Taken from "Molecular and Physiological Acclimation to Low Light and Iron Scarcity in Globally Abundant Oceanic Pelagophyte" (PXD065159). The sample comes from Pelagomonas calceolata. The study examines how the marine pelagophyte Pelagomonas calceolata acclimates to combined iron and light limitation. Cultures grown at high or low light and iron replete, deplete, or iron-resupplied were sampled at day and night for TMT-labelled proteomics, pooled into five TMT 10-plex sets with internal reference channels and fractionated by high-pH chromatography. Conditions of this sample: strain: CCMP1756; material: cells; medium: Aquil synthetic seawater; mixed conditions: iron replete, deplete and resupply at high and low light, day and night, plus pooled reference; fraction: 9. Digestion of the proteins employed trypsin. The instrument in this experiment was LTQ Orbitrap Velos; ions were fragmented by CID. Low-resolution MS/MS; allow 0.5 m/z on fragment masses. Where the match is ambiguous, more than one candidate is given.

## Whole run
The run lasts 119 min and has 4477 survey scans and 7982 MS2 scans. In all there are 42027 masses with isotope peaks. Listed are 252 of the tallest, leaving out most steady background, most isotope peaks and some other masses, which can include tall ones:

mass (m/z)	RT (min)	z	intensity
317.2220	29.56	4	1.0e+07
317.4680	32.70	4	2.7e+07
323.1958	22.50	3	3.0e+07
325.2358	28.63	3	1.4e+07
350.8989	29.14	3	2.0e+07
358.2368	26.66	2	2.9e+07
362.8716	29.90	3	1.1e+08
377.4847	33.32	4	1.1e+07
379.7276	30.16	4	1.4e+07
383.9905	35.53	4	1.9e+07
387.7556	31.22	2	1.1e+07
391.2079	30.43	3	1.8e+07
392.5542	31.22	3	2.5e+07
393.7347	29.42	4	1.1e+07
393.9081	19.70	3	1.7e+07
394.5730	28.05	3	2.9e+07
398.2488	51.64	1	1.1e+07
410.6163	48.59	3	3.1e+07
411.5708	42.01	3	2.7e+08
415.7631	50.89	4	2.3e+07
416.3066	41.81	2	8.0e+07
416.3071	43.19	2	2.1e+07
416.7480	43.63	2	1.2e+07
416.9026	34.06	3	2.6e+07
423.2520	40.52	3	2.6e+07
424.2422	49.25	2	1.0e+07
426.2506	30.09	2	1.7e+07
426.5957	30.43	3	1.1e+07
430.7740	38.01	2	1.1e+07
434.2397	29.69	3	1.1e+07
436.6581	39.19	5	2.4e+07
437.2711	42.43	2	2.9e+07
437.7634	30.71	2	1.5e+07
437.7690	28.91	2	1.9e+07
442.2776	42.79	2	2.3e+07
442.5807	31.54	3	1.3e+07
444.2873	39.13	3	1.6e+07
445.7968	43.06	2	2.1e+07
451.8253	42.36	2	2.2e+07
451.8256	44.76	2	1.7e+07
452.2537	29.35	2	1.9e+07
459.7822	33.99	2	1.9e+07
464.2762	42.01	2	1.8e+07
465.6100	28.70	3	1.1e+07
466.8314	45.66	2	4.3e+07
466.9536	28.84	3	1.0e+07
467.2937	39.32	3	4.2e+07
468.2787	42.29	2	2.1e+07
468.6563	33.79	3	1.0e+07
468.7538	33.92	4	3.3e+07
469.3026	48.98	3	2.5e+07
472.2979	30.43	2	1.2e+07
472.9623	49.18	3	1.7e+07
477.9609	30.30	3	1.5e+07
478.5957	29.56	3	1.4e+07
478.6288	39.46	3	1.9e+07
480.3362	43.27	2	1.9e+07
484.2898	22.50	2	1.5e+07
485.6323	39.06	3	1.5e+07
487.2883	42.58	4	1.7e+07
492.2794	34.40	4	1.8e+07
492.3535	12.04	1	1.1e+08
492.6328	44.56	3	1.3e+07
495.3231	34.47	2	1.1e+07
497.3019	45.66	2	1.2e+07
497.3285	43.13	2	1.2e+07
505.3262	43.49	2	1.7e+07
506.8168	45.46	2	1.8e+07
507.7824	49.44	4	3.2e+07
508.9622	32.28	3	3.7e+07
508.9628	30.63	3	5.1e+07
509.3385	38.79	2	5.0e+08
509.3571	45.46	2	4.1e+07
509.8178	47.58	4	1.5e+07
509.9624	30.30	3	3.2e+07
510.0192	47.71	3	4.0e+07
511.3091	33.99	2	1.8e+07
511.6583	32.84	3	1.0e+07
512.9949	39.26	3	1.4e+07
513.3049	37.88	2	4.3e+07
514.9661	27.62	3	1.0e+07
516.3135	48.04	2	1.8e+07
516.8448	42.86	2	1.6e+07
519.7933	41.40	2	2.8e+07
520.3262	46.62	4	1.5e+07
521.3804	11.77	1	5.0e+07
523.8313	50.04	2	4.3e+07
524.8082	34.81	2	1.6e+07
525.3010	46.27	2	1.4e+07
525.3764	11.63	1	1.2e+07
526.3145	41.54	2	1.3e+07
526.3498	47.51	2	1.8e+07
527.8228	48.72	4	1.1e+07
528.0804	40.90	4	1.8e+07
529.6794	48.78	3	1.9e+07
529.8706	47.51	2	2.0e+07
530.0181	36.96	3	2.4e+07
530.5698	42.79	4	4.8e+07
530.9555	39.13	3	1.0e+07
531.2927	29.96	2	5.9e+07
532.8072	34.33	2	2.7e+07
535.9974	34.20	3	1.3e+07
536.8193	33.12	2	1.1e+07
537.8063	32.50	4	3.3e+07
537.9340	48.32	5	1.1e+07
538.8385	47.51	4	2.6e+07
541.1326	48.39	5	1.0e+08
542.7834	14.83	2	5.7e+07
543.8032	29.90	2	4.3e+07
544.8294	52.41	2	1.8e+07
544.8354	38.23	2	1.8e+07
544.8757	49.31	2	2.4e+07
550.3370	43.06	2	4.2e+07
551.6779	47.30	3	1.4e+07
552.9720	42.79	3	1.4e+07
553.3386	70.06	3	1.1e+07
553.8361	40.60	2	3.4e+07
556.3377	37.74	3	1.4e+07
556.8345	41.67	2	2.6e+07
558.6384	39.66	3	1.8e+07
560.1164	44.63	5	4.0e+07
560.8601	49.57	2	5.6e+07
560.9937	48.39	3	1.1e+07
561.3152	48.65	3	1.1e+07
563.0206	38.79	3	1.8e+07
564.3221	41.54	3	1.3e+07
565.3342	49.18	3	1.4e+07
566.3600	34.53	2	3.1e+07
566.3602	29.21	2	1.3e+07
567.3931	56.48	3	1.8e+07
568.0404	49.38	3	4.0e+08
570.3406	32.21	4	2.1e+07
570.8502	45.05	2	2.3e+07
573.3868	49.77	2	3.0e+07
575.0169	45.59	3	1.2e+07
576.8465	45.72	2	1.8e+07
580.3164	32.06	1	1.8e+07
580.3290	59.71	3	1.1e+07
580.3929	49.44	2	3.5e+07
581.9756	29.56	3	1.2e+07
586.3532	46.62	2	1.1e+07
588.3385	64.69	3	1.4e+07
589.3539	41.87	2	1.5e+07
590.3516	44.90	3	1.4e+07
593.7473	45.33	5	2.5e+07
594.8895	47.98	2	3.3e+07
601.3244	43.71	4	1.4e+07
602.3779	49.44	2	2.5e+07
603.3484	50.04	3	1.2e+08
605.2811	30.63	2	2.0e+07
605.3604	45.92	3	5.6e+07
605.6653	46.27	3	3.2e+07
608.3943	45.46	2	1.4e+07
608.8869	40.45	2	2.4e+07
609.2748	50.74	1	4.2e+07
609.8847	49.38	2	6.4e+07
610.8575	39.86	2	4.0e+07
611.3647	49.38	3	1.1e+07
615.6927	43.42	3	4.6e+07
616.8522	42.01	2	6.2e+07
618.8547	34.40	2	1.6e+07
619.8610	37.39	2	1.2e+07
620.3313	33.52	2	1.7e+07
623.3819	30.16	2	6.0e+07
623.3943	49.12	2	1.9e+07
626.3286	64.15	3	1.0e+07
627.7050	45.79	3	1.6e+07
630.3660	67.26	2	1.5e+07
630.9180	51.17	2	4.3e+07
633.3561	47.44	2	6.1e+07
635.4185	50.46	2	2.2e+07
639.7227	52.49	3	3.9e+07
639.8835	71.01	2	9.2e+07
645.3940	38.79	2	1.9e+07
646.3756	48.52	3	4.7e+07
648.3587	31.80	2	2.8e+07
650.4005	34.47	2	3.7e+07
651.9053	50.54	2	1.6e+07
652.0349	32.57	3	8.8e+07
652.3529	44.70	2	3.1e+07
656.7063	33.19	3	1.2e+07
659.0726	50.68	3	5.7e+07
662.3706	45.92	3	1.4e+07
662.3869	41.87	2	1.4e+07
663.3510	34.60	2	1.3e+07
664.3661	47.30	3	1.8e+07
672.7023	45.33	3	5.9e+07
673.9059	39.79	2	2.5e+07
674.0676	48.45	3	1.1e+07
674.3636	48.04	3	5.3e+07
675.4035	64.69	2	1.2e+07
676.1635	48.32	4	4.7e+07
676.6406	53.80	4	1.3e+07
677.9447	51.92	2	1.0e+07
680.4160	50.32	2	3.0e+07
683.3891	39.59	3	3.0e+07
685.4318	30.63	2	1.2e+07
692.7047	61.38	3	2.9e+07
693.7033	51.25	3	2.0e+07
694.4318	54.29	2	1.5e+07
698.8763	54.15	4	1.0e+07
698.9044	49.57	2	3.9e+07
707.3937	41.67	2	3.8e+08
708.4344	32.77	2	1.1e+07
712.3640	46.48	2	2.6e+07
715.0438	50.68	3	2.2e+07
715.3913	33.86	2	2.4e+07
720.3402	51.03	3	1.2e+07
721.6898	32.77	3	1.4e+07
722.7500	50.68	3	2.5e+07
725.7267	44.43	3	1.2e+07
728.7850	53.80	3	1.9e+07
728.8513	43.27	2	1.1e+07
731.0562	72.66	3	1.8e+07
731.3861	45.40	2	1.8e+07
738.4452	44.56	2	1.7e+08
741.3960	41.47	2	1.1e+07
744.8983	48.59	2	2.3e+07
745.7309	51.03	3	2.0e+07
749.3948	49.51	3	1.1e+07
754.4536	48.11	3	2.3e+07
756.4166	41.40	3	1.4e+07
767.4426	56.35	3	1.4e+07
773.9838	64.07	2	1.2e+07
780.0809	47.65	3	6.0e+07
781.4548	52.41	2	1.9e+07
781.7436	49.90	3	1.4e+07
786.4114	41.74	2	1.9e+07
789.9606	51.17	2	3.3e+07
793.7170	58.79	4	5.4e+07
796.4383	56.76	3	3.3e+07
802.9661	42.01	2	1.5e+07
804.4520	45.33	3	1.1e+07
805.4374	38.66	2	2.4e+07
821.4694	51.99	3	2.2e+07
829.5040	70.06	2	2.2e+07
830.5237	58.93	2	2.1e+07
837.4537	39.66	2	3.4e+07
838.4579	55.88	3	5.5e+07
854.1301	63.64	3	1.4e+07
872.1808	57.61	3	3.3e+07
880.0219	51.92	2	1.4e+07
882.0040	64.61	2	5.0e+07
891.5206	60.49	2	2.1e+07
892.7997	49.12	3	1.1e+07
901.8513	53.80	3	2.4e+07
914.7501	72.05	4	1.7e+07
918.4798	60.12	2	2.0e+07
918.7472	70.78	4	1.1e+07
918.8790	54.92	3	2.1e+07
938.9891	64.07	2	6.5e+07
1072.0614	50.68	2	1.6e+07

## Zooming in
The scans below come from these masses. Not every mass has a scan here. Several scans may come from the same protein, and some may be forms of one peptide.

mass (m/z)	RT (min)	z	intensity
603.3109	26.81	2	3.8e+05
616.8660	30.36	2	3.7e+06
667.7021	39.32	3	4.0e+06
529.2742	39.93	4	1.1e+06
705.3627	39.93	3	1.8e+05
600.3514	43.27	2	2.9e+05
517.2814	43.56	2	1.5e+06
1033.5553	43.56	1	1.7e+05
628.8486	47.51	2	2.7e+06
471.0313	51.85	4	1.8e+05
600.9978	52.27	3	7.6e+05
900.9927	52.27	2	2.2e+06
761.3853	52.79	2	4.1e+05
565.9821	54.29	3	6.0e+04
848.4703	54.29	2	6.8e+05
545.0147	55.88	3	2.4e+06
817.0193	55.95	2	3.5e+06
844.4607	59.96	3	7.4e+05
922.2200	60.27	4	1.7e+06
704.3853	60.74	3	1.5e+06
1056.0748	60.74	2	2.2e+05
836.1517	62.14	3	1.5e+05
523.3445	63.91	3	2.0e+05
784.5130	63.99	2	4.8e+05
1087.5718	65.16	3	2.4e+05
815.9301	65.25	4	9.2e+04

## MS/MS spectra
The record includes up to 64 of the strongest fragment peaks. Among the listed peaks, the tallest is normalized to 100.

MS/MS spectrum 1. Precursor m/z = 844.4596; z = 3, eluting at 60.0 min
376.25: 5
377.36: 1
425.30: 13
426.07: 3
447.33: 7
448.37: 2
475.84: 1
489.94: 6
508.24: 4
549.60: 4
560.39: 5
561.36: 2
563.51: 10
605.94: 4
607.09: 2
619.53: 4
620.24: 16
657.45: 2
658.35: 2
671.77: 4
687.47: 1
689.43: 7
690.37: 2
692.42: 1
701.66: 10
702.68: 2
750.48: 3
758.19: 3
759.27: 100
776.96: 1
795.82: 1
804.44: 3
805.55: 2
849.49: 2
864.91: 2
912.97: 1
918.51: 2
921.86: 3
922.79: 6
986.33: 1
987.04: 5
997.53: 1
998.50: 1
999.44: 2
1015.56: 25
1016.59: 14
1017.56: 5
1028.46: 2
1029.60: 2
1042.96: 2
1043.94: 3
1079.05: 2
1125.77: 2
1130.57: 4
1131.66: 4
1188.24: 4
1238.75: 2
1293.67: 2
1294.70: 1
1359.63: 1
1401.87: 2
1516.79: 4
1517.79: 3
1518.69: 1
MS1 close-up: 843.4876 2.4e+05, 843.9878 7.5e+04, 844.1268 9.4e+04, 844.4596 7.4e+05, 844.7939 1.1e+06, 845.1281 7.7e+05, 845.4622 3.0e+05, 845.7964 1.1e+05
Interpretation: [+229.1629]-K[+229.1629]FDEFLYDPNDELAK[+229.1629]
Assignment confidence: secure, 99%
Source protein: Uncharacterized protein (PECAL_4P21950, A0A8J2SQG7)
Peak annotations:
* 759.27 = b8++
* 1015.56 = y7
* 620.24 = b6++
* 1016.59 = y7 M+1
* 425.30 = b3++
* 701.66 = b7++
* 563.51 = b5++
* 447.33 = y2
* 689.43 = y4
* 489.94 = b4++
* 560.39 = y3
* 376.25 = y1
* 508.24 = y7++
* 1130.57 = y8
* 1516.79 = b8
* 1131.66 = y8 M+1
* 1517.79 = b8 M+1
* 921.86 = b11++
* 804.44 = y5
* 1079.05 = b14++
* 1042.96 = b13++
* 1293.67 = y9
* 690.37 = y4 M+1
* 448.37 = y2 M+1
* 561.36 = y3 M+1
* 805.55 = y5 M+1
* 1294.70 = y9 M+1
* 377.36 = y1 M+1

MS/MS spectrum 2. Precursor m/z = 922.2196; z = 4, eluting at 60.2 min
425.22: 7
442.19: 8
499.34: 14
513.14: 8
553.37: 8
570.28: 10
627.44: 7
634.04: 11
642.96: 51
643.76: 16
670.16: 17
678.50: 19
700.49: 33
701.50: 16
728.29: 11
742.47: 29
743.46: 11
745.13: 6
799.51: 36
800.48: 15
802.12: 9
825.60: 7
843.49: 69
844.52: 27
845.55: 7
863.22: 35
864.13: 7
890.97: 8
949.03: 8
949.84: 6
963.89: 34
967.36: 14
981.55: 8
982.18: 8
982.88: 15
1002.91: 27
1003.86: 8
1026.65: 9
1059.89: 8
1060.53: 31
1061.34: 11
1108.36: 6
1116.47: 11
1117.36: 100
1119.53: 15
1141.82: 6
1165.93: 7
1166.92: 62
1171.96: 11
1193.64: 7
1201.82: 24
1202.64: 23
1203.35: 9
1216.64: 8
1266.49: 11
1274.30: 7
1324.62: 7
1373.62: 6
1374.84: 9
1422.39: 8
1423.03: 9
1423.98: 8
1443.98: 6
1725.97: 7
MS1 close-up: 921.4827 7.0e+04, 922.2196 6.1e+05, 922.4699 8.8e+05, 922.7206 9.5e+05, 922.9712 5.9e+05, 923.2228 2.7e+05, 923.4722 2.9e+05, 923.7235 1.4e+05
Interpretation: [+229.1629]-TPAAGDTPTNEAVIDAAHPANMGLDNLVFQHLR
Assignment confidence: secure, 99%
Source protein: Tyrosinase copper-binding domain-containing protein (PECAL_1P33870, A0A8J2SFI9)
Peak annotations:
* 843.49 = b7
* 642.96 = b11++
* 799.51 = y6
* 863.22 = y15++
* 700.49 = y5
* 742.47 = b6
* 844.52 = b7 M+1
* 1002.91 = y18++
* 1201.82 = y22++
* 678.50 = b12++
* 701.50 = y5 M+1
* 800.48 = y6 M+1
* 1119.53 = y32+++
* 499.34 = b3
* 967.36 = y17++
* 1266.49 = y23++
* 743.46 = b6 M+1
* 1116.47 = y20++
* 570.28 = b4
* 1026.65 = y8
* 1422.39 = y26++
* 1059.89 = y19++
* 981.55 = b18++
* 553.37 = y4
* 1216.64 = b23++
* 825.60 = b7-H2O
* 425.22 = y3
* 627.44 = b5
* 1373.62 = y25++
* 1141.82 = y9

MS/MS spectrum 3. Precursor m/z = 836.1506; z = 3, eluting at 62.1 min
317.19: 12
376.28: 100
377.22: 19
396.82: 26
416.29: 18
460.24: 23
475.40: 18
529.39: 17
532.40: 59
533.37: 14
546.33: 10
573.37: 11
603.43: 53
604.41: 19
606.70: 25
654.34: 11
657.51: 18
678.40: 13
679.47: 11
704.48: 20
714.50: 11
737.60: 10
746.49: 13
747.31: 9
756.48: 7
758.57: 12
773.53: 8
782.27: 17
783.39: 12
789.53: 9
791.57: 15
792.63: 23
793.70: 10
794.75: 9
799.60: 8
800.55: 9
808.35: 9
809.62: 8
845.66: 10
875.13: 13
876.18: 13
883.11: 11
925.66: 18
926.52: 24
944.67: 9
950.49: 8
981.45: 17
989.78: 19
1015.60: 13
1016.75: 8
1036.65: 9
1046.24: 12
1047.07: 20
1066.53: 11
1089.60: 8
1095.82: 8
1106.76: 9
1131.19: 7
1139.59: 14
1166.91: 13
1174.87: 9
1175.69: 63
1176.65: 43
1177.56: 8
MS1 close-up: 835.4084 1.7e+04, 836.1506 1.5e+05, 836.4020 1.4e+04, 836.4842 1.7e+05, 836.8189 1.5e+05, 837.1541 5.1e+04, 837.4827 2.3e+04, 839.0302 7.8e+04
Interpretation: [+229.1629]-SVLQTSVAGQSLAQDFLRK[+229.1629]
Assignment confidence: secure, 99%
Source protein: DNA replication licensing factor MCM2 (PCAL00307_LOCUS9508, A0A7S3ZU31)
Peak annotations:
* 376.28 = y1
* 532.40 = y2
* 396.82 = y4++
* 792.63 = y4
* 989.78 = y16++
* 377.22 = y1 M+1
* 925.66 = y15++
* 416.29 = b2
* 657.51 = b4
* 529.39 = b3
* 782.27 = y12++
* 791.57 = b14-H2O++
* 533.37 = y2 M+1
* 875.13 = y14++
* 1015.60 = b8
* 746.49 = y11++
* 758.57 = b5
* 317.19 = b1
* 1046.24 = y17++
* 793.70 = y4 M+1
* 845.66 = b6
* 1106.76 = y7
* 800.55 = b14++
* 944.67 = b7
* 1089.60 = y7-NH3
* 1095.82 = y18++
* 1016.75 = b8 M+1

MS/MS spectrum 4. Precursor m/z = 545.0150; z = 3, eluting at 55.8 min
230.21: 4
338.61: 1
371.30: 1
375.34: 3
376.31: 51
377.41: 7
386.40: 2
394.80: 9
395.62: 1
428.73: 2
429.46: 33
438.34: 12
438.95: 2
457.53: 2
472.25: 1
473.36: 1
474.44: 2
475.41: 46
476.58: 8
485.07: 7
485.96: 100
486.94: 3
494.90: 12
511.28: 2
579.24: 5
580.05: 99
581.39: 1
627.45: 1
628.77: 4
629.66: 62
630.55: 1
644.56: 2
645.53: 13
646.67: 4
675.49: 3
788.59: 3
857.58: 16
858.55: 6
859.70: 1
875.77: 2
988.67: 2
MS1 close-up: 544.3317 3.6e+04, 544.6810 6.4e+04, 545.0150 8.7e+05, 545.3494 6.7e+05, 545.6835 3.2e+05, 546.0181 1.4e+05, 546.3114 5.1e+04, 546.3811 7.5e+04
Interpretation: [+229.1629]-TTTAALSLVAVK[+229.1629]
Assignment confidence: secure, 99%
Source protein: Uncharacterized protein (PECAL_3P14360, A0A8J2WJS6)
Peak annotations:
* 485.96 = b8-H2O++
* 580.05 = b10++
* 629.66 = b11++
* 376.31 = y1
* 475.41 = y2
* 429.46 = b7-H2O++
* 857.58 = b7-H2O
* 645.53 = y4
* 494.90 = b8++
* 438.34 = b7++
* 394.80 = b6++
* 476.58 = y2 M+1
* 377.41 = y1 M+1
* 858.55 = b7-H2O M+1
* 646.67 = y4 M+1
* 788.59 = b6
* 675.49 = b5
* 988.67 = b8
* 875.77 = b7

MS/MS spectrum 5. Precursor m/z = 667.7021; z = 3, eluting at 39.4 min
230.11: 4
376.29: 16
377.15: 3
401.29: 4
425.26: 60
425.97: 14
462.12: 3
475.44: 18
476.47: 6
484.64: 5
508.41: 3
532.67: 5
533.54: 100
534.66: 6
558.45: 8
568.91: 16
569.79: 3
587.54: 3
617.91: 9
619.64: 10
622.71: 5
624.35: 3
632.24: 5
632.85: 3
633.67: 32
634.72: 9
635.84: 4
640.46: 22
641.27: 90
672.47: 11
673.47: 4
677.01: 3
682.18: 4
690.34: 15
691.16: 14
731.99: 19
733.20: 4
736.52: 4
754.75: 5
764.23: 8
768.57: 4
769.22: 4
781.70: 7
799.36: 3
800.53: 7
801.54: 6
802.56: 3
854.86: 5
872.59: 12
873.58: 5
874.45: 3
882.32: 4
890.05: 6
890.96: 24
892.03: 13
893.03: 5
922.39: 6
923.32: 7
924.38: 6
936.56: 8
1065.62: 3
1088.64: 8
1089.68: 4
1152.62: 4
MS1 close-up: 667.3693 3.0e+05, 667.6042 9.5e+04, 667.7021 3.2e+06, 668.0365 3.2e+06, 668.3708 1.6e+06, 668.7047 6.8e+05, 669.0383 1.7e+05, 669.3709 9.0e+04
Interpretation: no peptide assigned

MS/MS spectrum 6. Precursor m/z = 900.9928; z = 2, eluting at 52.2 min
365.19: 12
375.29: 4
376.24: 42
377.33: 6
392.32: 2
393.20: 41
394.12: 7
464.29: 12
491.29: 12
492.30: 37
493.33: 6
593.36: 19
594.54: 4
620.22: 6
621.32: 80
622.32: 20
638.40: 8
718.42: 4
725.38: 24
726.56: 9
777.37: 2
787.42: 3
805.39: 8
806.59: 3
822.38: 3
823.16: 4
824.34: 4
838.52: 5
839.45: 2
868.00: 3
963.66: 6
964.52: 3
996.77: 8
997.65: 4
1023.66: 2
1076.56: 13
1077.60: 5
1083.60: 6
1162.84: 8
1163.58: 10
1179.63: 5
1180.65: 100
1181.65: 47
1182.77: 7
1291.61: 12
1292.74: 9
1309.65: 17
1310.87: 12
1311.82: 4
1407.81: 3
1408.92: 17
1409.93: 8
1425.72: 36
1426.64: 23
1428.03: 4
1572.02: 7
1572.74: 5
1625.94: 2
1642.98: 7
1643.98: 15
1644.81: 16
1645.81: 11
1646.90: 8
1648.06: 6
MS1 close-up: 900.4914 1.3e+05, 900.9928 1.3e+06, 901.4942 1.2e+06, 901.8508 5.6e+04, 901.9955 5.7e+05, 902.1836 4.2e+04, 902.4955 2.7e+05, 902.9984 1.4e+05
Interpretation: [+229.1629]-YVEPSTGISFDK[+229.1629]
Assignment confidence: secure, 99%
Source protein: Uncharacterized protein (PECAL_3P14360, A0A8J2WJS6)
Peak annotations:
* 1180.65 = y9
* 621.32 = b3
* 1181.65 = y9 M+1
* 376.24 = y1
* 393.20 = b1
* 492.30 = b2
* 1425.72 = b11
* 725.38 = y4
* 1426.64 = b11 M+1
* 622.32 = b3 M+1
* 593.36 = a3
* 1309.65 = y10
* 1408.92 = y11
* 1076.56 = b8
* 1291.61 = y10-H2O
* 464.29 = a2
* 365.19 = a1
* 491.29 = y2
* 1163.58 = b9
* 726.56 = y4 M+1
* 1292.74 = y10-H2O M+1
* 805.39 = b5
* 638.40 = y3
* 1409.93 = y11 M+1
* 394.12 = b1 M+1
* 963.66 = b7
* 1083.60 = y8
* 493.33 = b2 M+1
* 377.33 = y1 M+1
* 1077.60 = b8 M+1
* 838.52 = y5
* 718.42 = b4
* 787.42 = b5-H2O
* 964.52 = b7 M+1
* 806.59 = b5 M+1
* 1407.81 = b11-H2O
* 839.45 = y5 M+1
* 777.37 = a5

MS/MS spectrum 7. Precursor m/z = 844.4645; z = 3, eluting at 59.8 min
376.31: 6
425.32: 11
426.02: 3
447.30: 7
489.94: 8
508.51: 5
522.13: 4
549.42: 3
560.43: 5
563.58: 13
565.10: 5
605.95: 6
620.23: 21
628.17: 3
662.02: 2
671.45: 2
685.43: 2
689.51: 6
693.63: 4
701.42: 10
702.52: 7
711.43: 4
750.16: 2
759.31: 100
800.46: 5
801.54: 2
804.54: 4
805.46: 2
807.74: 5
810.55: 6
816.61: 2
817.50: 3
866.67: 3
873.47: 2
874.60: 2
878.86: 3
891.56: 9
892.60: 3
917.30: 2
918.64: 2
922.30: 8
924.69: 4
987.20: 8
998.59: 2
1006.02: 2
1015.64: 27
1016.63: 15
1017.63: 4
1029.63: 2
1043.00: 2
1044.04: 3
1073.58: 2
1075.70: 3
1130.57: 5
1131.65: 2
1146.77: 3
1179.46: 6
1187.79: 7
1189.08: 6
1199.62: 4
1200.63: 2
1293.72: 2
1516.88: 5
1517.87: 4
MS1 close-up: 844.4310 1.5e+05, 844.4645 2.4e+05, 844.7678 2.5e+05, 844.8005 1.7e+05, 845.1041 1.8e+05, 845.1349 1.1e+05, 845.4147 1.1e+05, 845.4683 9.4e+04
The same precursor as scan 1 and at about the same time. Recurring here: scan 1's y2, y3, y4, y5, y7, y7++, y8 and y9.
Interpretation: [+229.1629]-K[+229.1629]FDEFLYDPNDELAK[+229.1629]
Assignment confidence: probable, 90%
Source protein: Uncharacterized protein (PECAL_4P21950, A0A8J2SQG7)
Peak annotations:
* 759.31 = b8++
* 1015.64 = y7
* 620.23 = b6++
* 1016.63 = y7 M+1
* 563.58 = b5++
* 425.32 = b3++
* 701.42 = b7++
* 489.94 = b4++
* 447.30 = y2
* 689.51 = y4
* 376.31 = y1
* 560.43 = y3
* 1130.57 = y8
* 508.51 = y7++
* 1516.88 = b8
* 804.54 = y5
* 1517.87 = b8 M+1
* 1131.65 = y8 M+1
* 918.64 = y6
* 1293.72 = y9
* 805.46 = y5 M+1
* 998.59 = y7-NH3
* 671.45 = y4-H2O

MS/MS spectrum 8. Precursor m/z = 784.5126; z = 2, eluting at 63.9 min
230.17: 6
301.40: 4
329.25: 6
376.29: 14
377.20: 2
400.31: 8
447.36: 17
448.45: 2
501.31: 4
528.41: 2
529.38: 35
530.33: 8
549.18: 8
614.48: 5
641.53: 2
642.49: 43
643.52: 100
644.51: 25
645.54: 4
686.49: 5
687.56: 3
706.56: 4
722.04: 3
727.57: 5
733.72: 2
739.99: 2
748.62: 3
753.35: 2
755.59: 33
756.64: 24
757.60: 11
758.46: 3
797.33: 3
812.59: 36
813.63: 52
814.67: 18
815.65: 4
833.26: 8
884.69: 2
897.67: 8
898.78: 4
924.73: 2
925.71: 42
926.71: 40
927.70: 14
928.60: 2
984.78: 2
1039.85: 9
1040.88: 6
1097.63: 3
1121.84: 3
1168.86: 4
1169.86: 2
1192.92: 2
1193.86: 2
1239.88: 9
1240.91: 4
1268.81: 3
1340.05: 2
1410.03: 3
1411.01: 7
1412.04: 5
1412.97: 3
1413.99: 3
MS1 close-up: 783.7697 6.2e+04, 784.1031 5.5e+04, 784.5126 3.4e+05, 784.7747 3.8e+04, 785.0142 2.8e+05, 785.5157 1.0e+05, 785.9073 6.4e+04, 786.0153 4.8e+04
Interpretation: [+229.1629]-VAELIGLPVAK[+229.1629]
Assignment confidence: secure, 99%
Source protein: PCI domain-containing protein (PCAL00307_LOCUS14682, A0A7S4A0C2)
Peak annotations:
* 643.52 = y4
* 813.63 = y6
* 642.49 = b4
* 925.71 = b7
* 926.71 = y7
* 812.59 = b6
* 529.38 = b3
* 755.59 = b5
* 644.51 = y4 M+1
* 756.64 = y5
* 814.67 = y6 M+1
* 447.36 = y2
* 927.70 = y7 M+1
* 376.29 = y1
* 757.60 = y5 M+1
* 1239.88 = y10
* 1039.85 = y8
* 400.31 = b2
* 530.33 = b3 M+1
* 897.67 = a7
* 329.25 = b1
* 1040.88 = y8 M+1
* 727.57 = a5
* 614.48 = a4
* 501.31 = a3
* 1240.91 = y10 M+1
* 1168.86 = y9
* 301.40 = a1
* 1121.84 = b9
* 377.20 = y1 M+1
* 448.45 = y2 M+1
* 1192.92 = b10
* 1169.86 = y9 M+1
* 528.41 = y3-H2O
* 1193.86 = b10 M+1

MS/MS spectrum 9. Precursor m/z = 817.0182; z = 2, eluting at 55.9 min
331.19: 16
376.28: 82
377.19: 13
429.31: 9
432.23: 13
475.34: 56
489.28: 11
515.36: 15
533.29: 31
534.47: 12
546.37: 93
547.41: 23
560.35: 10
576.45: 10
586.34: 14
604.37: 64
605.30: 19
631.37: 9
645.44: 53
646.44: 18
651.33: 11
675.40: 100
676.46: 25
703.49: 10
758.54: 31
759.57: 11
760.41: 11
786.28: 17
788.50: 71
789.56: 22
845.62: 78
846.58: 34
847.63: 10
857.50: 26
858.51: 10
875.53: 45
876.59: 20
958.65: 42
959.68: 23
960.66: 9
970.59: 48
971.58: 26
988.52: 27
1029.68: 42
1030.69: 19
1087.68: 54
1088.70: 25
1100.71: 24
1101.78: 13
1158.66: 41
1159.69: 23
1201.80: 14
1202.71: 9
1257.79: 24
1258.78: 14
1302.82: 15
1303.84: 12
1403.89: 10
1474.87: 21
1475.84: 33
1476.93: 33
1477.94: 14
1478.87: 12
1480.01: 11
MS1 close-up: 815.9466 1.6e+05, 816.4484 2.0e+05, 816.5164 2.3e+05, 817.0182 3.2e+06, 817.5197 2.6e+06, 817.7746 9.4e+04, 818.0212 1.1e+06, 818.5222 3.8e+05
Same neutral mass as scan 4, in a different charge state and at about the same time. Shared peaks include that scan's b5, b6, b7, b8, y1, y2 and y4.
Interpretation: [+229.1629]-TTTAALSLVAVK[+229.1629]
Assignment confidence: secure, 99%
Source protein: Uncharacterized protein (PECAL_3P14360, A0A8J2WJS6)
Peak annotations:
* 675.40 = b5
* 546.37 = y3
* 376.28 = y1
* 845.62 = y6
* 788.50 = b6
* 604.37 = b4
* 475.34 = y2
* 1087.68 = b9
* 645.44 = y4
* 970.59 = b8-H2O
* 875.53 = b7
* 1029.68 = y8
* 958.65 = y7
* 1158.66 = b10
* 846.58 = y6 M+1
* 758.54 = y5
* 533.29 = b3
* 988.52 = b8
* 971.58 = b8-H2O M+1
* 857.50 = b7-H2O
* 676.46 = b5 M+1
* 1088.70 = b9 M+1
* 1100.71 = y9
* 1257.79 = b11
* 959.68 = y7 M+1
* 1159.69 = b10 M+1
* 547.41 = y3 M+1
* 789.56 = b6 M+1
* 876.59 = b7 M+1
* 605.30 = b4 M+1
* 1030.69 = y8 M+1
* 646.44 = y4 M+1
* 331.19 = b1
* 515.36 = b3-H2O or y8++
* 1302.82 = y11
* 1201.80 = y10
* 1258.78 = b11 M+1
* 586.34 = b4-H2O
* 1101.78 = y9 M+1
* 377.19 = y1 M+1
* 432.23 = b2
* 1303.84 = y11 M+1
* 534.47 = b3 M+1
* 759.57 = y5 M+1
* 858.51 = b7-H2O M+1
* 576.45 = a4
* 1202.71 = y10 M+1

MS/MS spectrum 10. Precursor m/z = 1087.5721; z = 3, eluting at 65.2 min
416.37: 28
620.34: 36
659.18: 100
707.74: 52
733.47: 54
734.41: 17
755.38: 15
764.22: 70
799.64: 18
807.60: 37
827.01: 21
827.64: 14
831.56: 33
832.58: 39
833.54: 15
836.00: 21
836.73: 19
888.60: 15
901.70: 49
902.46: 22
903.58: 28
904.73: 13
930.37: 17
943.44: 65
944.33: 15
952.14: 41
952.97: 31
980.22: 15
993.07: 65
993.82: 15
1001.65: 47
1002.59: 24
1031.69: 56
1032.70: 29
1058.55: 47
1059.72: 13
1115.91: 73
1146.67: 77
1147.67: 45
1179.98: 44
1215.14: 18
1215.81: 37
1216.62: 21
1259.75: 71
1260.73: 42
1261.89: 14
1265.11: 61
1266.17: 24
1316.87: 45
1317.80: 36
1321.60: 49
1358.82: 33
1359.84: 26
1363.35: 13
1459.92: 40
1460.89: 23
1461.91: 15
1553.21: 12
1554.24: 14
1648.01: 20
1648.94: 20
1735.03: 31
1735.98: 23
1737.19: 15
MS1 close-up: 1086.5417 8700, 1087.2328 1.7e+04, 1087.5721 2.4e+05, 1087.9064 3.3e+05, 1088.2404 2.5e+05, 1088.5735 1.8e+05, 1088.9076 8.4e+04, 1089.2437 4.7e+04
Interpretation: [+229.1629]-EK[+229.1629]DQWGNPISGMTVIDQAVITSEQR
Assignment confidence: secure, 99%
Source protein: Uncharacterized protein (PCAL00307_LOCUS9526, A0A7S3ZUE7)
Peak annotations:
* 659.18 = b7++
* 1146.67 = y10
* 1115.91 = b16++
* 1259.75 = y11
* 764.22 = b9++
* 1265.11 = b19++
* 1031.69 = y9
* 733.47 = y6
* 707.74 = b8++
* 1321.60 = b20++
* 901.70 = b12++
* 1001.65 = b14++
* 1058.55 = y20++ or b15++
* 1147.67 = y10 M+1
* 1316.87 = b7
* 1179.98 = b17++
* 1260.73 = y11 M+1
* 952.14 = b13++
* 1459.92 = y13
* 832.58 = y7
* 807.60 = b10++
* 1215.81 = y22++
* 620.34 = y5
* 1317.80 = b7 M+1
* 831.56 = b3
* 1358.82 = y12
* 1735.03 = y16
* 1032.70 = y9 M+1
* 903.58 = y8
* 416.37 = b3++
* 1359.84 = y12 M+1
* 1735.98 = y16 M+1
* 1460.89 = y13 M+1
* 836.00 = b11++
* 1648.01 = y15
* 1648.94 = y15 M+1
* 1215.14 = b18++
* 734.41 = y6 M+1
* 833.54 = y7 M+1
* 904.73 = y8 M+1

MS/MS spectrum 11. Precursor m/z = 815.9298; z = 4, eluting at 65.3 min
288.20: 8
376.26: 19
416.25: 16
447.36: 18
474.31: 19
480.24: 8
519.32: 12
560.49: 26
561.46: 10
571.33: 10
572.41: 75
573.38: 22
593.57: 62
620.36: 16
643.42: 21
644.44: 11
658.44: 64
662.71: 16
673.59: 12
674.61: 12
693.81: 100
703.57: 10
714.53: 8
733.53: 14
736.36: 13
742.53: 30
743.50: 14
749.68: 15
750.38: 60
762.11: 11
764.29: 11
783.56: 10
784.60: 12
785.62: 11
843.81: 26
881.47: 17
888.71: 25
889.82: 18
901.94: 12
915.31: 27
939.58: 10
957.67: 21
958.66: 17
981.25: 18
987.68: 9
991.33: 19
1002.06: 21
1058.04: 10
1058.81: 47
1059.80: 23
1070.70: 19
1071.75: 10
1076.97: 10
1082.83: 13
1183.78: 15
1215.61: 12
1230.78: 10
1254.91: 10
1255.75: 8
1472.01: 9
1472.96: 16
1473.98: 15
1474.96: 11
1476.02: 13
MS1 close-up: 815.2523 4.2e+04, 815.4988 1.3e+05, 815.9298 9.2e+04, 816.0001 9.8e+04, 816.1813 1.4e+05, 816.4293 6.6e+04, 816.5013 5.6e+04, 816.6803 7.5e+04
Same neutral mass as scan 10, at another charge and at about the same time. Shared peaks include that scan's b3++, b12++, y5 and y6.
Interpretation: [+229.1629]-EK[+229.1629]DQWGNPISGMTVIDQAVITSEQR
Assignment confidence: probable, 90%
Source protein: Uncharacterized protein (PCAL00307_LOCUS9526, A0A7S3ZUE7)
Peak annotations:
* 1058.81 = y20++
* 620.36 = y5
* 416.25 = b3++
* 733.53 = y6
* 1215.61 = y22++ or b18++
* 901.94 = b12++
* 519.32 = y4
* 1058.04 = b15++
* 480.24 = b4++

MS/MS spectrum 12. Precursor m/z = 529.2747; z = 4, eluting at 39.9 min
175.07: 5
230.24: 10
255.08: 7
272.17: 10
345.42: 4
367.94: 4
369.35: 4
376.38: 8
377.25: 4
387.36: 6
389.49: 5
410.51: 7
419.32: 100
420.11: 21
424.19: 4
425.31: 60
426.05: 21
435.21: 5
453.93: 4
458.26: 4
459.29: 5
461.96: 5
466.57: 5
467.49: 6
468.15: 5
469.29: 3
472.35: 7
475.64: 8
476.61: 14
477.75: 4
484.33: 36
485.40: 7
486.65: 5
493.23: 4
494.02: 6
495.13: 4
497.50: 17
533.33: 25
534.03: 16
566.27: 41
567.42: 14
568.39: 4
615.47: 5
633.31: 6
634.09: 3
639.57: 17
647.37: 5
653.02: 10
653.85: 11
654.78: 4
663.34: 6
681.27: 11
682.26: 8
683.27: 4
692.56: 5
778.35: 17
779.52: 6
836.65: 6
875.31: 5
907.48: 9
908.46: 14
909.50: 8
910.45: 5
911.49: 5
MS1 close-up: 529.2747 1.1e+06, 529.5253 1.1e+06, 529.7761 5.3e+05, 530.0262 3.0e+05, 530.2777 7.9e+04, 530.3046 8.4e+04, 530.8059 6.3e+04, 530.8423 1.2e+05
Interpretation: [+229.1629]-FK[+229.1629]DTDPDRDMYPR
Assignment confidence: secure, 99%
Source protein: Tyrosinase copper-binding domain-containing protein (PECAL_1P33870, A0A8J2SFI9)
Peak annotations:
* 419.32 = y6++
* 425.31 = b3++
* 566.27 = y4
* 533.33 = b5++
* 639.57 = b7++
* 476.61 = y7++
* 567.42 = y4 M+1
* 681.27 = y5
* 272.17 = y2
* 663.34 = y5-H2O
* 633.31 = y10++
* 175.07 = y1
* 435.21 = y3

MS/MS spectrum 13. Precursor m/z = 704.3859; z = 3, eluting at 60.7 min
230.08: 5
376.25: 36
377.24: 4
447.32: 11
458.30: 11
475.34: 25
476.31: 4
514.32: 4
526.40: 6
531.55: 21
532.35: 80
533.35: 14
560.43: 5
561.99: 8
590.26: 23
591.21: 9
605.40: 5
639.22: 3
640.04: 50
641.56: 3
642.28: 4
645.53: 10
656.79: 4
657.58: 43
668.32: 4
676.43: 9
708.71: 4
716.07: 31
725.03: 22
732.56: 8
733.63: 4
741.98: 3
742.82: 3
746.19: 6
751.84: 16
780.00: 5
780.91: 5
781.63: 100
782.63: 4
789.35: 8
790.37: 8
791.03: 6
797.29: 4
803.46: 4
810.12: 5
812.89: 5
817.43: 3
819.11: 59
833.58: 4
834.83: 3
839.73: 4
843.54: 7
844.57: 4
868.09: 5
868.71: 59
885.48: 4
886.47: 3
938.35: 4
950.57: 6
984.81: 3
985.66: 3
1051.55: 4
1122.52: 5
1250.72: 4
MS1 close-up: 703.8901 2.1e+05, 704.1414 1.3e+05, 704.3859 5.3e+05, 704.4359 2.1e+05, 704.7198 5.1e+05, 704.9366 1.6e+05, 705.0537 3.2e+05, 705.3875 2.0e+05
Interpretation: [+229.1629]-WM[+15.9949]C[+57.0215]GSALAGVTSLGVK[+229.1629]
Assignment confidence: secure, 98%
Source protein: Uncharacterized protein (PECAL_3P14360, A0A8J2WJS6)
Peak annotations:
* 781.63 = b13-H2O++
* 532.35 = y3
* 819.11 = b14++
* 868.71 = b15++
* 640.04 = b10++
* 657.58 = y12-H2O++
* 376.25 = y1
* 475.34 = y2
* 590.26 = b9++
* 725.03 = b12-H2O++
* 533.35 = y3 M+1
* 458.30 = y2-NH3
* 645.53 = y4
* 561.99 = b8++
* 732.56 = y5
* 790.37 = b13++
* 1122.52 = b8
* 377.24 = y1 M+1
* 938.35 = b6
* 514.32 = y3-H2O
* 476.31 = y2 M+1
* 1051.55 = b7
* 833.58 = y6
* 733.63 = y5 M+1

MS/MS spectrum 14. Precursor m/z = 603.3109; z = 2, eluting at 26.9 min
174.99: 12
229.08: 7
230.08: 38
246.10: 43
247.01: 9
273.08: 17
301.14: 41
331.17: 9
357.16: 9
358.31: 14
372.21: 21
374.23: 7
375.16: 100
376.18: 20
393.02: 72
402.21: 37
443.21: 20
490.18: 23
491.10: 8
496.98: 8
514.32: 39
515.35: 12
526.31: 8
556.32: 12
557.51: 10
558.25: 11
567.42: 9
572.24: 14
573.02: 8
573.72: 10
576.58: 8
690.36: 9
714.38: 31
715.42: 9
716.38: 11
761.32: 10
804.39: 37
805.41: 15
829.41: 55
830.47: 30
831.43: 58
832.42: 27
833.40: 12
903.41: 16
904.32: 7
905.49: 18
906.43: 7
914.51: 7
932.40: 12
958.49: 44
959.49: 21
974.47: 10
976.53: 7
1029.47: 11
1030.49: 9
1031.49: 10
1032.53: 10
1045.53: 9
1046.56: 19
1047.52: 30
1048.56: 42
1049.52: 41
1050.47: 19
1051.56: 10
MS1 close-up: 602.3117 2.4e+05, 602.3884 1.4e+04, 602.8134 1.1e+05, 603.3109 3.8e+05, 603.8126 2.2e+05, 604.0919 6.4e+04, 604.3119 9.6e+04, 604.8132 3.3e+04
Interpretation: [+229.1629]-ATPGC[+57.0215]DTVR
Assignment confidence: secure, 99%
Source protein: C-type lectin domain-containing protein (PECAL_1P29390, A0A8J2WUT4)
Peak annotations:
* 375.16 = y3
* 831.43 = b6
* 246.10 = y4++
* 301.14 = b1
* 402.21 = b2
* 804.39 = y7
* 832.42 = b6 M+1
* 490.18 = y4
* 376.18 = y3 M+1
* 905.49 = y8
* 273.08 = a1
* 805.41 = y7 M+1
* 932.40 = b7
* 556.32 = b4
* 174.99 = y1
* 716.38 = b5
* 1031.49 = b8
* 357.16 = y3-H2O
* 491.10 = y4 M+1
* 374.23 = a2
* 914.51 = b7-H2O
* 906.43 = y8 M+1

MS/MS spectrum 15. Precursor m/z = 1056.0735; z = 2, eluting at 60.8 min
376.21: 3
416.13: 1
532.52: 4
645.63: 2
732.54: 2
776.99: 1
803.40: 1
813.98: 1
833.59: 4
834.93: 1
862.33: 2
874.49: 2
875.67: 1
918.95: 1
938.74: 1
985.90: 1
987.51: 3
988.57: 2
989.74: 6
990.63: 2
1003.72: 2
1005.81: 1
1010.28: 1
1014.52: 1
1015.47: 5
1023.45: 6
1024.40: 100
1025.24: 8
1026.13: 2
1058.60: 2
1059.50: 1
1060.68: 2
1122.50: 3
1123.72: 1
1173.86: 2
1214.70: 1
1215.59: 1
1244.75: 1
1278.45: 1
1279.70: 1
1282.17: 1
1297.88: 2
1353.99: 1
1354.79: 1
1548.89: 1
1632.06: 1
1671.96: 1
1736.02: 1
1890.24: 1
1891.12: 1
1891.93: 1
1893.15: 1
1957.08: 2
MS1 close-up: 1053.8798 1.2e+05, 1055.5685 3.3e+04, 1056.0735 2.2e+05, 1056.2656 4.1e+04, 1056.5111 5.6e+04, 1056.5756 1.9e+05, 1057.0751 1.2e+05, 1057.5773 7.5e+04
Same neutral mass as scan 13, in a different charge state and at about the same time. Shared peaks include scan 13's b8, y1, y3, y5 and y6.
Interpretation: [+229.1629]-WM[+15.9949]C[+57.0215]GSALAGVTSLGVK[+229.1629]
Assignment confidence: probable, 90%
Source protein: Uncharacterized protein (PECAL_3P14360, A0A8J2WJS6)
Peak annotations:
* 1023.45 = a7
* 989.74 = y8
* 532.52 = y3
* 833.59 = y6
* 376.21 = y1
* 1122.50 = b8
* 732.54 = y5
* 1173.86 = y10
* 990.63 = y8 M+1

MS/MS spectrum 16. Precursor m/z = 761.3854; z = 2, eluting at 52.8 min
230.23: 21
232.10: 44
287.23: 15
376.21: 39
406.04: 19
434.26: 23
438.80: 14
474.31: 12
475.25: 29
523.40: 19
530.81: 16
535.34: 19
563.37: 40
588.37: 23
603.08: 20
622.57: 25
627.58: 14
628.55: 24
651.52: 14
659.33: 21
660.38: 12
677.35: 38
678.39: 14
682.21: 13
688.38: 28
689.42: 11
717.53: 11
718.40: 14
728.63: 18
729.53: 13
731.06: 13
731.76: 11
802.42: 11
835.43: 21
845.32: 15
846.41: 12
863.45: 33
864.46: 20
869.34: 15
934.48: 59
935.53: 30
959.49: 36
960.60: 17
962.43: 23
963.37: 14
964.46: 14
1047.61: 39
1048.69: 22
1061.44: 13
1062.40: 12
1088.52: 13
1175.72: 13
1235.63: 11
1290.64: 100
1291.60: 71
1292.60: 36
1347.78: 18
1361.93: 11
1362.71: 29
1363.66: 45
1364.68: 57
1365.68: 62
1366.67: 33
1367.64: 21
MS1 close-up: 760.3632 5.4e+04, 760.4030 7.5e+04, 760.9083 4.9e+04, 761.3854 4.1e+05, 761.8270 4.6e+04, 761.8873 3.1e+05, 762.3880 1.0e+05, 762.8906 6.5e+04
Interpretation: [+229.1629]-GFENWAIQDGR
Assignment confidence: secure, 99%
Source protein: Tyrosinase copper-binding domain-containing protein (PECAL_1P33870, A0A8J2SFI9)
Peak annotations:
* 1290.64 = b9
* 1291.60 = b9 M+1
* 934.48 = b6
* 232.10 = y2
* 563.37 = b3
* 1047.61 = b7
* 677.35 = b4
* 959.49 = y8
* 863.45 = b5
* 935.53 = b6 M+1
* 475.25 = y4
* 588.37 = y5
* 434.26 = b2
* 1048.69 = b7 M+1
* 659.33 = y6 or b4-H2O
* 835.43 = a5
* 864.46 = b5 M+1
* 535.34 = a3
* 1347.78 = b10
* 960.60 = y8 M+1
* 845.32 = y7 or b5-H2O
* 287.23 = b1
* 678.39 = b4 M+1
* 1088.52 = y9
* 1175.72 = b8
* 1235.63 = y10

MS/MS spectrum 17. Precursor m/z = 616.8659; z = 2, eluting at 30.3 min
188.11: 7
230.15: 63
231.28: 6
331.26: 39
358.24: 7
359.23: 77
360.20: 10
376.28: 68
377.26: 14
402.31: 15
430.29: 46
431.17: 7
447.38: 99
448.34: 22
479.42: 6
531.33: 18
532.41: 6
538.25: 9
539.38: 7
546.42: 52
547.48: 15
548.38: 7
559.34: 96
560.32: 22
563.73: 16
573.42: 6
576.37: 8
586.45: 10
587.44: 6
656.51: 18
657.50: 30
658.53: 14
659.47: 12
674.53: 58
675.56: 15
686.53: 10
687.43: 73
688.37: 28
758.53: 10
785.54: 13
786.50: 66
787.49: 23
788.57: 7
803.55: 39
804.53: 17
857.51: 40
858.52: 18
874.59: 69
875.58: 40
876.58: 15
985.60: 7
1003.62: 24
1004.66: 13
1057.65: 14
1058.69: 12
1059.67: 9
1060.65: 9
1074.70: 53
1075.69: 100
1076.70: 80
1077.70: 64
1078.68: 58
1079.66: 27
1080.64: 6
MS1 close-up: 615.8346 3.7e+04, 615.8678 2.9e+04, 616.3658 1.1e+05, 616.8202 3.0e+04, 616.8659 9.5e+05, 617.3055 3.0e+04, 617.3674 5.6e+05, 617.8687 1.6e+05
Interpretation: [+229.1629]-EAEQVAK[+229.1629]
Assignment confidence: secure, 99%
Source protein: Uncharacterized protein (PCAL00307_LOCUS3573, A0A7S4E3F0)
Peak annotations:
* 447.38 = y2
* 559.34 = b3
* 359.23 = b1
* 687.43 = b4
* 874.59 = y6
* 376.28 = y1
* 786.50 = b5
* 674.53 = y4
* 546.42 = y3
* 430.29 = b2
* 875.58 = y6 M+1
* 857.51 = b6
* 331.26 = a1
* 803.55 = y5
* 657.50 = y4-NH3
* 688.37 = b4 M+1
* 787.49 = b5 M+1
* 560.32 = b3 M+1
* 448.34 = y2 M+1
* 531.33 = a3
* 858.52 = b6 M+1
* 656.51 = y4-H2O
* 804.53 = y5 M+1
* 547.48 = y3 M+1
* 675.56 = y4 M+1
* 402.31 = a2
* 377.26 = y1 M+1
* 658.53 = y4-NH3 M+1
* 785.54 = y5-H2O
* 360.20 = b1 M+1
* 358.24 = y1-H2O
* 431.17 = b2 M+1

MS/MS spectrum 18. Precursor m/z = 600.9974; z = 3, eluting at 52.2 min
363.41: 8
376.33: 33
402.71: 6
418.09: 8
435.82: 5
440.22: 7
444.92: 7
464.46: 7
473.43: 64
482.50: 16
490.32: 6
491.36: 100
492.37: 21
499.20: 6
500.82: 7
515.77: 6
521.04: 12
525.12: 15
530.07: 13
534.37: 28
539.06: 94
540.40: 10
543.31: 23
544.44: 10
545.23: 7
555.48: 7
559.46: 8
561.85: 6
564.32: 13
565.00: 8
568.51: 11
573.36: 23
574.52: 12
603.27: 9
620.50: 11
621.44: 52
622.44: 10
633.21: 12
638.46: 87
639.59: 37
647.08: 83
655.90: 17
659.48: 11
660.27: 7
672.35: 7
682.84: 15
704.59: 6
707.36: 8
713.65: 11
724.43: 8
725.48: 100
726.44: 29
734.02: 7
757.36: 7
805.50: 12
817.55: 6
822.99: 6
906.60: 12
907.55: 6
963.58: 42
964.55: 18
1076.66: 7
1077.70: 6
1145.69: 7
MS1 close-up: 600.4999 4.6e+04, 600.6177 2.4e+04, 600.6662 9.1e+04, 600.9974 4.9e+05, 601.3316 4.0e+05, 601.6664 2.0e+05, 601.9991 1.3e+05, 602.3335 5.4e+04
The same neutral mass as scan 6, at another charge and at about the same time. The peaks in common include scan 6's b3, b5, b7, b8, y1, y2, y3 and y4.
Interpretation: [+229.1629]-YVEPSTGISFDK[+229.1629]
Assignment confidence: secure, 99%
Source protein: Uncharacterized protein (PECAL_3P14360, A0A8J2WJS6)
Peak annotations:
* 725.48 = y4
* 491.36 = y2
* 539.06 = b8++
* 638.46 = y3
* 647.08 = b10-H2O++
* 473.43 = b7-H2O++
* 621.44 = b3
* 963.58 = b7
* 639.59 = y3 M+1
* 376.33 = y1
* 726.44 = y4 M+1
* 573.36 = b9-H2O++
* 964.55 = b7 M+1
* 482.50 = b7++
* 530.07 = b8-H2O++
* 805.50 = b5
* 906.60 = b6
* 713.65 = b11++
* 620.50 = y3-H2O
* 622.44 = b3 M+1
* 363.41 = y4++
* 1076.66 = b8
* 464.46 = a2
* 1145.69 = b9-H2O
* 444.92 = b6-H2O++
* 907.55 = b6 M+1
* 1077.70 = b8 M+1

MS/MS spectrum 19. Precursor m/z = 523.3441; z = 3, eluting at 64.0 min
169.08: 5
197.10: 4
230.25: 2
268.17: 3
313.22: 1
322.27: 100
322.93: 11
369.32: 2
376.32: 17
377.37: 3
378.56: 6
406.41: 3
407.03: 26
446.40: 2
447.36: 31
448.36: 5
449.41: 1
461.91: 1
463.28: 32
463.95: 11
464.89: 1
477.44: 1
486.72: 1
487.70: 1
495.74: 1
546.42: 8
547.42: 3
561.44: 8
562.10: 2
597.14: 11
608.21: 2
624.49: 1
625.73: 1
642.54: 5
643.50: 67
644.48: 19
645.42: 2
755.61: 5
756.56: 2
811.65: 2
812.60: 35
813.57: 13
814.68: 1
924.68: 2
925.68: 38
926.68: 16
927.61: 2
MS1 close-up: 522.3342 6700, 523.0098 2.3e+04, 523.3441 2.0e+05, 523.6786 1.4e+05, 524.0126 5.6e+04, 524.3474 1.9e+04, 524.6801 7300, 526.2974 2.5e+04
The same neutral mass as scan 8, at another charge and at about the same time. Shared peaks include scan 8's b4, b5, b6, b7, y1, y2 and y4.
Interpretation: [+229.1629]-VAELIGLPVAK[+229.1629]
Assignment confidence: secure, 99%
Source protein: PCI domain-containing protein (PCAL00307_LOCUS14682, A0A7S4A0C2)
Peak annotations:
* 322.27 = y4++
* 643.50 = y4
* 925.68 = b7
* 812.60 = b6
* 463.28 = b7++
* 447.36 = y2
* 407.03 = b6++
* 644.48 = y4 M+1
* 376.32 = y1
* 597.14 = b10++
* 463.95 = y7++
* 561.44 = b9++
* 546.42 = y3
* 642.54 = b4
* 755.61 = b5
* 448.36 = y2 M+1
* 547.42 = y3 M+1
* 377.37 = y1 M+1

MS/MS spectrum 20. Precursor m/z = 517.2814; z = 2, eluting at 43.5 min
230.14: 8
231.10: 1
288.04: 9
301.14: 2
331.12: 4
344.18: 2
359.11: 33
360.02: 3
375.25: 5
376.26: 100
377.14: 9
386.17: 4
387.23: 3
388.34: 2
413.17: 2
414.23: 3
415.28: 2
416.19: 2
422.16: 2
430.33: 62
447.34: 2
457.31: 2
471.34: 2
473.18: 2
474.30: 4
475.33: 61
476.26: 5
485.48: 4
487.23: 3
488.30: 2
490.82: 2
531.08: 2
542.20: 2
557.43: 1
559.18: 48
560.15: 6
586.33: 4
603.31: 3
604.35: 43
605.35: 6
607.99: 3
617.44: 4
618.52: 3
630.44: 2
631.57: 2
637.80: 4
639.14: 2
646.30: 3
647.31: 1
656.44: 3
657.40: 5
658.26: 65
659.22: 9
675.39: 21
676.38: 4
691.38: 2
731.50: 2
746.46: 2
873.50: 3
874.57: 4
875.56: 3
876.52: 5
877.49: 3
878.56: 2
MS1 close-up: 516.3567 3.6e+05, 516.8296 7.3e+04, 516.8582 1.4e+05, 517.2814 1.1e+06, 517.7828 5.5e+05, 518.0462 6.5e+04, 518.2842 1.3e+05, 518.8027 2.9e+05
Interpretation: [+42.0106]-MNAAEVK[+229.1629]
Assignment confidence: secure, 99%
Source protein: HPP transmembrane region domain-containing protein (PCAL00307_LOCUS16575, A0A7S4A1U0)
Peak annotations:
* 376.26 = y1
* 658.26 = b6
* 475.33 = y2
* 559.18 = b5
* 604.35 = y3
* 359.11 = b3
* 675.39 = y4
* 659.22 = b6 M+1
* 288.04 = b2
* 377.14 = y1 M+1
* 560.15 = b5 M+1
* 605.35 = y3 M+1
* 476.26 = y2 M+1
* 657.40 = y4-H2O
* 586.33 = y3-H2O
* 676.38 = y4 M+1
* 331.12 = a3
* 360.02 = b3 M+1

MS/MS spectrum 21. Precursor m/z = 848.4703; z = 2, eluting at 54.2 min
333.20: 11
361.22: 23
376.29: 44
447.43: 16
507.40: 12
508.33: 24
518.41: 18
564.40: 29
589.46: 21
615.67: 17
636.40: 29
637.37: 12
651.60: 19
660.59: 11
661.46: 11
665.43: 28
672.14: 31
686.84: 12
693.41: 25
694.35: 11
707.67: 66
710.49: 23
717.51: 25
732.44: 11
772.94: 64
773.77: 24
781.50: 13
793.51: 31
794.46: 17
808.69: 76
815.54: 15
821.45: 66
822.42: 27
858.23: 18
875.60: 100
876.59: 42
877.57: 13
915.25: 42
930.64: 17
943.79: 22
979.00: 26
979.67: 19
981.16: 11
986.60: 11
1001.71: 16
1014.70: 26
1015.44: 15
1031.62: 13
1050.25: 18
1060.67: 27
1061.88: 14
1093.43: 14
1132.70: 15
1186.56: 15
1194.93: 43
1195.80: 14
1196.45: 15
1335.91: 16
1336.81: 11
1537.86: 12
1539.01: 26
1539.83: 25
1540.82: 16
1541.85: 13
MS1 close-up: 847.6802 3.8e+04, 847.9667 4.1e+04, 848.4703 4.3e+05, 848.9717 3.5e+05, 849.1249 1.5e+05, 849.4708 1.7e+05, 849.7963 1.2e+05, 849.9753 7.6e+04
Interpretation: [+229.1629]-MFQGQPLTGMK[+229.1629]
Assignment confidence: secure, 99%
Source protein: PDZ domain-containing protein (PECAL_2P26710, A0A8J2SCY5)
Peak annotations:
* 875.60 = y6
* 821.45 = b5
* 376.29 = y1
* 876.59 = y6 M+1
* 793.51 = a5
* 564.40 = y3
* 636.40 = b3
* 665.43 = y4
* 822.42 = b5 M+1
* 1060.67 = y8
* 693.41 = b4
* 508.33 = b2
* 361.22 = b1
* 1335.91 = y10
* 1132.70 = b8
* 1031.62 = b7
* 507.40 = y2
* 637.37 = b3 M+1
* 694.35 = b4 M+1
* 333.20 = a1
* 1336.81 = y10 M+1
* 986.60 = y7-NH3

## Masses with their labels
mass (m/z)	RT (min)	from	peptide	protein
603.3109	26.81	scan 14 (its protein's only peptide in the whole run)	[+229.1629]-ATPGC[+57.0215]DTVR	C-type lectin domain-containing protein (A0A8J2WUT4) (rests on one peptide)
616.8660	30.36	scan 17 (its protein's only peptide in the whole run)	[+229.1629]-EAEQVAK[+229.1629]	Uncharacterized protein (A0A7S4E3F0) (rests on one peptide)
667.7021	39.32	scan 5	unknown	-
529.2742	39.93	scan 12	[+229.1629]-FK[+229.1629]DTDPDRDMYPR	Tyrosinase copper-binding domain-containing protein (A0A8J2SFI9)
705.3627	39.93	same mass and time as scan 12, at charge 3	[+229.1629]-FK[+229.1629]DTDPDRDMYPR	Tyrosinase copper-binding domain-containing protein (A0A8J2SFI9)
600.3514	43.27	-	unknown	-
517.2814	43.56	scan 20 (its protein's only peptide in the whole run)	[+42.0106]-MNAAEVK[+229.1629]	HPP transmembrane region domain-containing protein (A0A7S4A1U0) (rests on one peptide)
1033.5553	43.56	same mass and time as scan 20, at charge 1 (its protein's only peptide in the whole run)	[+42.0106]-MNAAEVK[+229.1629]	HPP transmembrane region domain-containing protein (A0A7S4A1U0) (rests on one peptide)
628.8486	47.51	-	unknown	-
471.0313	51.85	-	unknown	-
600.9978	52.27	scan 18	[+229.1629]-YVEPSTGISFDK[+229.1629]	Uncharacterized protein (A0A8J2WJS6)
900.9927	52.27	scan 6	[+229.1629]-YVEPSTGISFDK[+229.1629]	Uncharacterized protein (A0A8J2WJS6)
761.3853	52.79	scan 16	[+229.1629]-GFENWAIQDGR	Tyrosinase copper-binding domain-containing protein (A0A8J2SFI9)
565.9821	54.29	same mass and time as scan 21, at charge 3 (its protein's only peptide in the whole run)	[+229.1629]-MFQGQPLTGMK[+229.1629]	PDZ domain-containing protein (A0A8J2SCY5) (rests on one peptide)
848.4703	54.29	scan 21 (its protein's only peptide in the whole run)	[+229.1629]-MFQGQPLTGMK[+229.1629]	PDZ domain-containing protein (A0A8J2SCY5) (rests on one peptide)
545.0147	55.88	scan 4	[+229.1629]-TTTAALSLVAVK[+229.1629]	Uncharacterized protein (A0A8J2WJS6)
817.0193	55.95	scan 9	[+229.1629]-TTTAALSLVAVK[+229.1629]	Uncharacterized protein (A0A8J2WJS6)
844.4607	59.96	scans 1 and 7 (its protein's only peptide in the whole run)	[+229.1629]-K[+229.1629]FDEFLYDPNDELAK[+229.1629]	Uncharacterized protein (A0A8J2SQG7) (rests on one peptide)
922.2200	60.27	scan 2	[+229.1629]-TPAAGDTPTNEAVIDAAHPANMGLDNLVFQHLR	Tyrosinase copper-binding domain-containing protein (A0A8J2SFI9)
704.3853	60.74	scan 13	[+229.1629]-WM[+15.9949]C[+57.0215]GSALAGVTSLGVK[+229.1629]	Uncharacterized protein (A0A8J2WJS6)
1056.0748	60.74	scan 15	[+229.1629]-WM[+15.9949]C[+57.0215]GSALAGVTSLGVK[+229.1629]	Uncharacterized protein (A0A8J2WJS6)
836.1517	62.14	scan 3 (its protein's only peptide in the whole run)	[+229.1629]-SVLQTSVAGQSLAQDFLRK[+229.1629]	DNA replication licensing factor MCM2 (A0A7S3ZU31) (rests on one peptide)
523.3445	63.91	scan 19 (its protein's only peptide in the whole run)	[+229.1629]-VAELIGLPVAK[+229.1629]	PCI domain-containing protein (A0A7S4A0C2) (rests on one peptide)
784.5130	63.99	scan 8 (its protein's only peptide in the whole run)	[+229.1629]-VAELIGLPVAK[+229.1629]	PCI domain-containing protein (A0A7S4A0C2) (rests on one peptide)
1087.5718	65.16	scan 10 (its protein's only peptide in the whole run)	[+229.1629]-EK[+229.1629]DQWGNPISGMTVIDQAVITSEQR	Uncharacterized protein (A0A7S3ZUE7) (rests on one peptide)
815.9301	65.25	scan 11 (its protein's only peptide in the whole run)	[+229.1629]-EK[+229.1629]DQWGNPISGMTVIDQAVITSEQR	Uncharacterized protein (A0A7S3ZUE7) (rests on one peptide)

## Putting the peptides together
- Scans 2, 12 and 16: 3 peptides of Tyrosinase copper-binding domain-containing protein (PECAL_1P33870, A0A8J2SFI9). These scans cover residues 331-341, 350-362 and 650-682 of its 794 residues.
- Scans 4, 6, 9, 13, 15 and 18: 3 peptides of Uncharacterized protein (PECAL_3P14360, A0A8J2WJS6). These scans cover residues 121-132 and 271-298 of its 329 residues.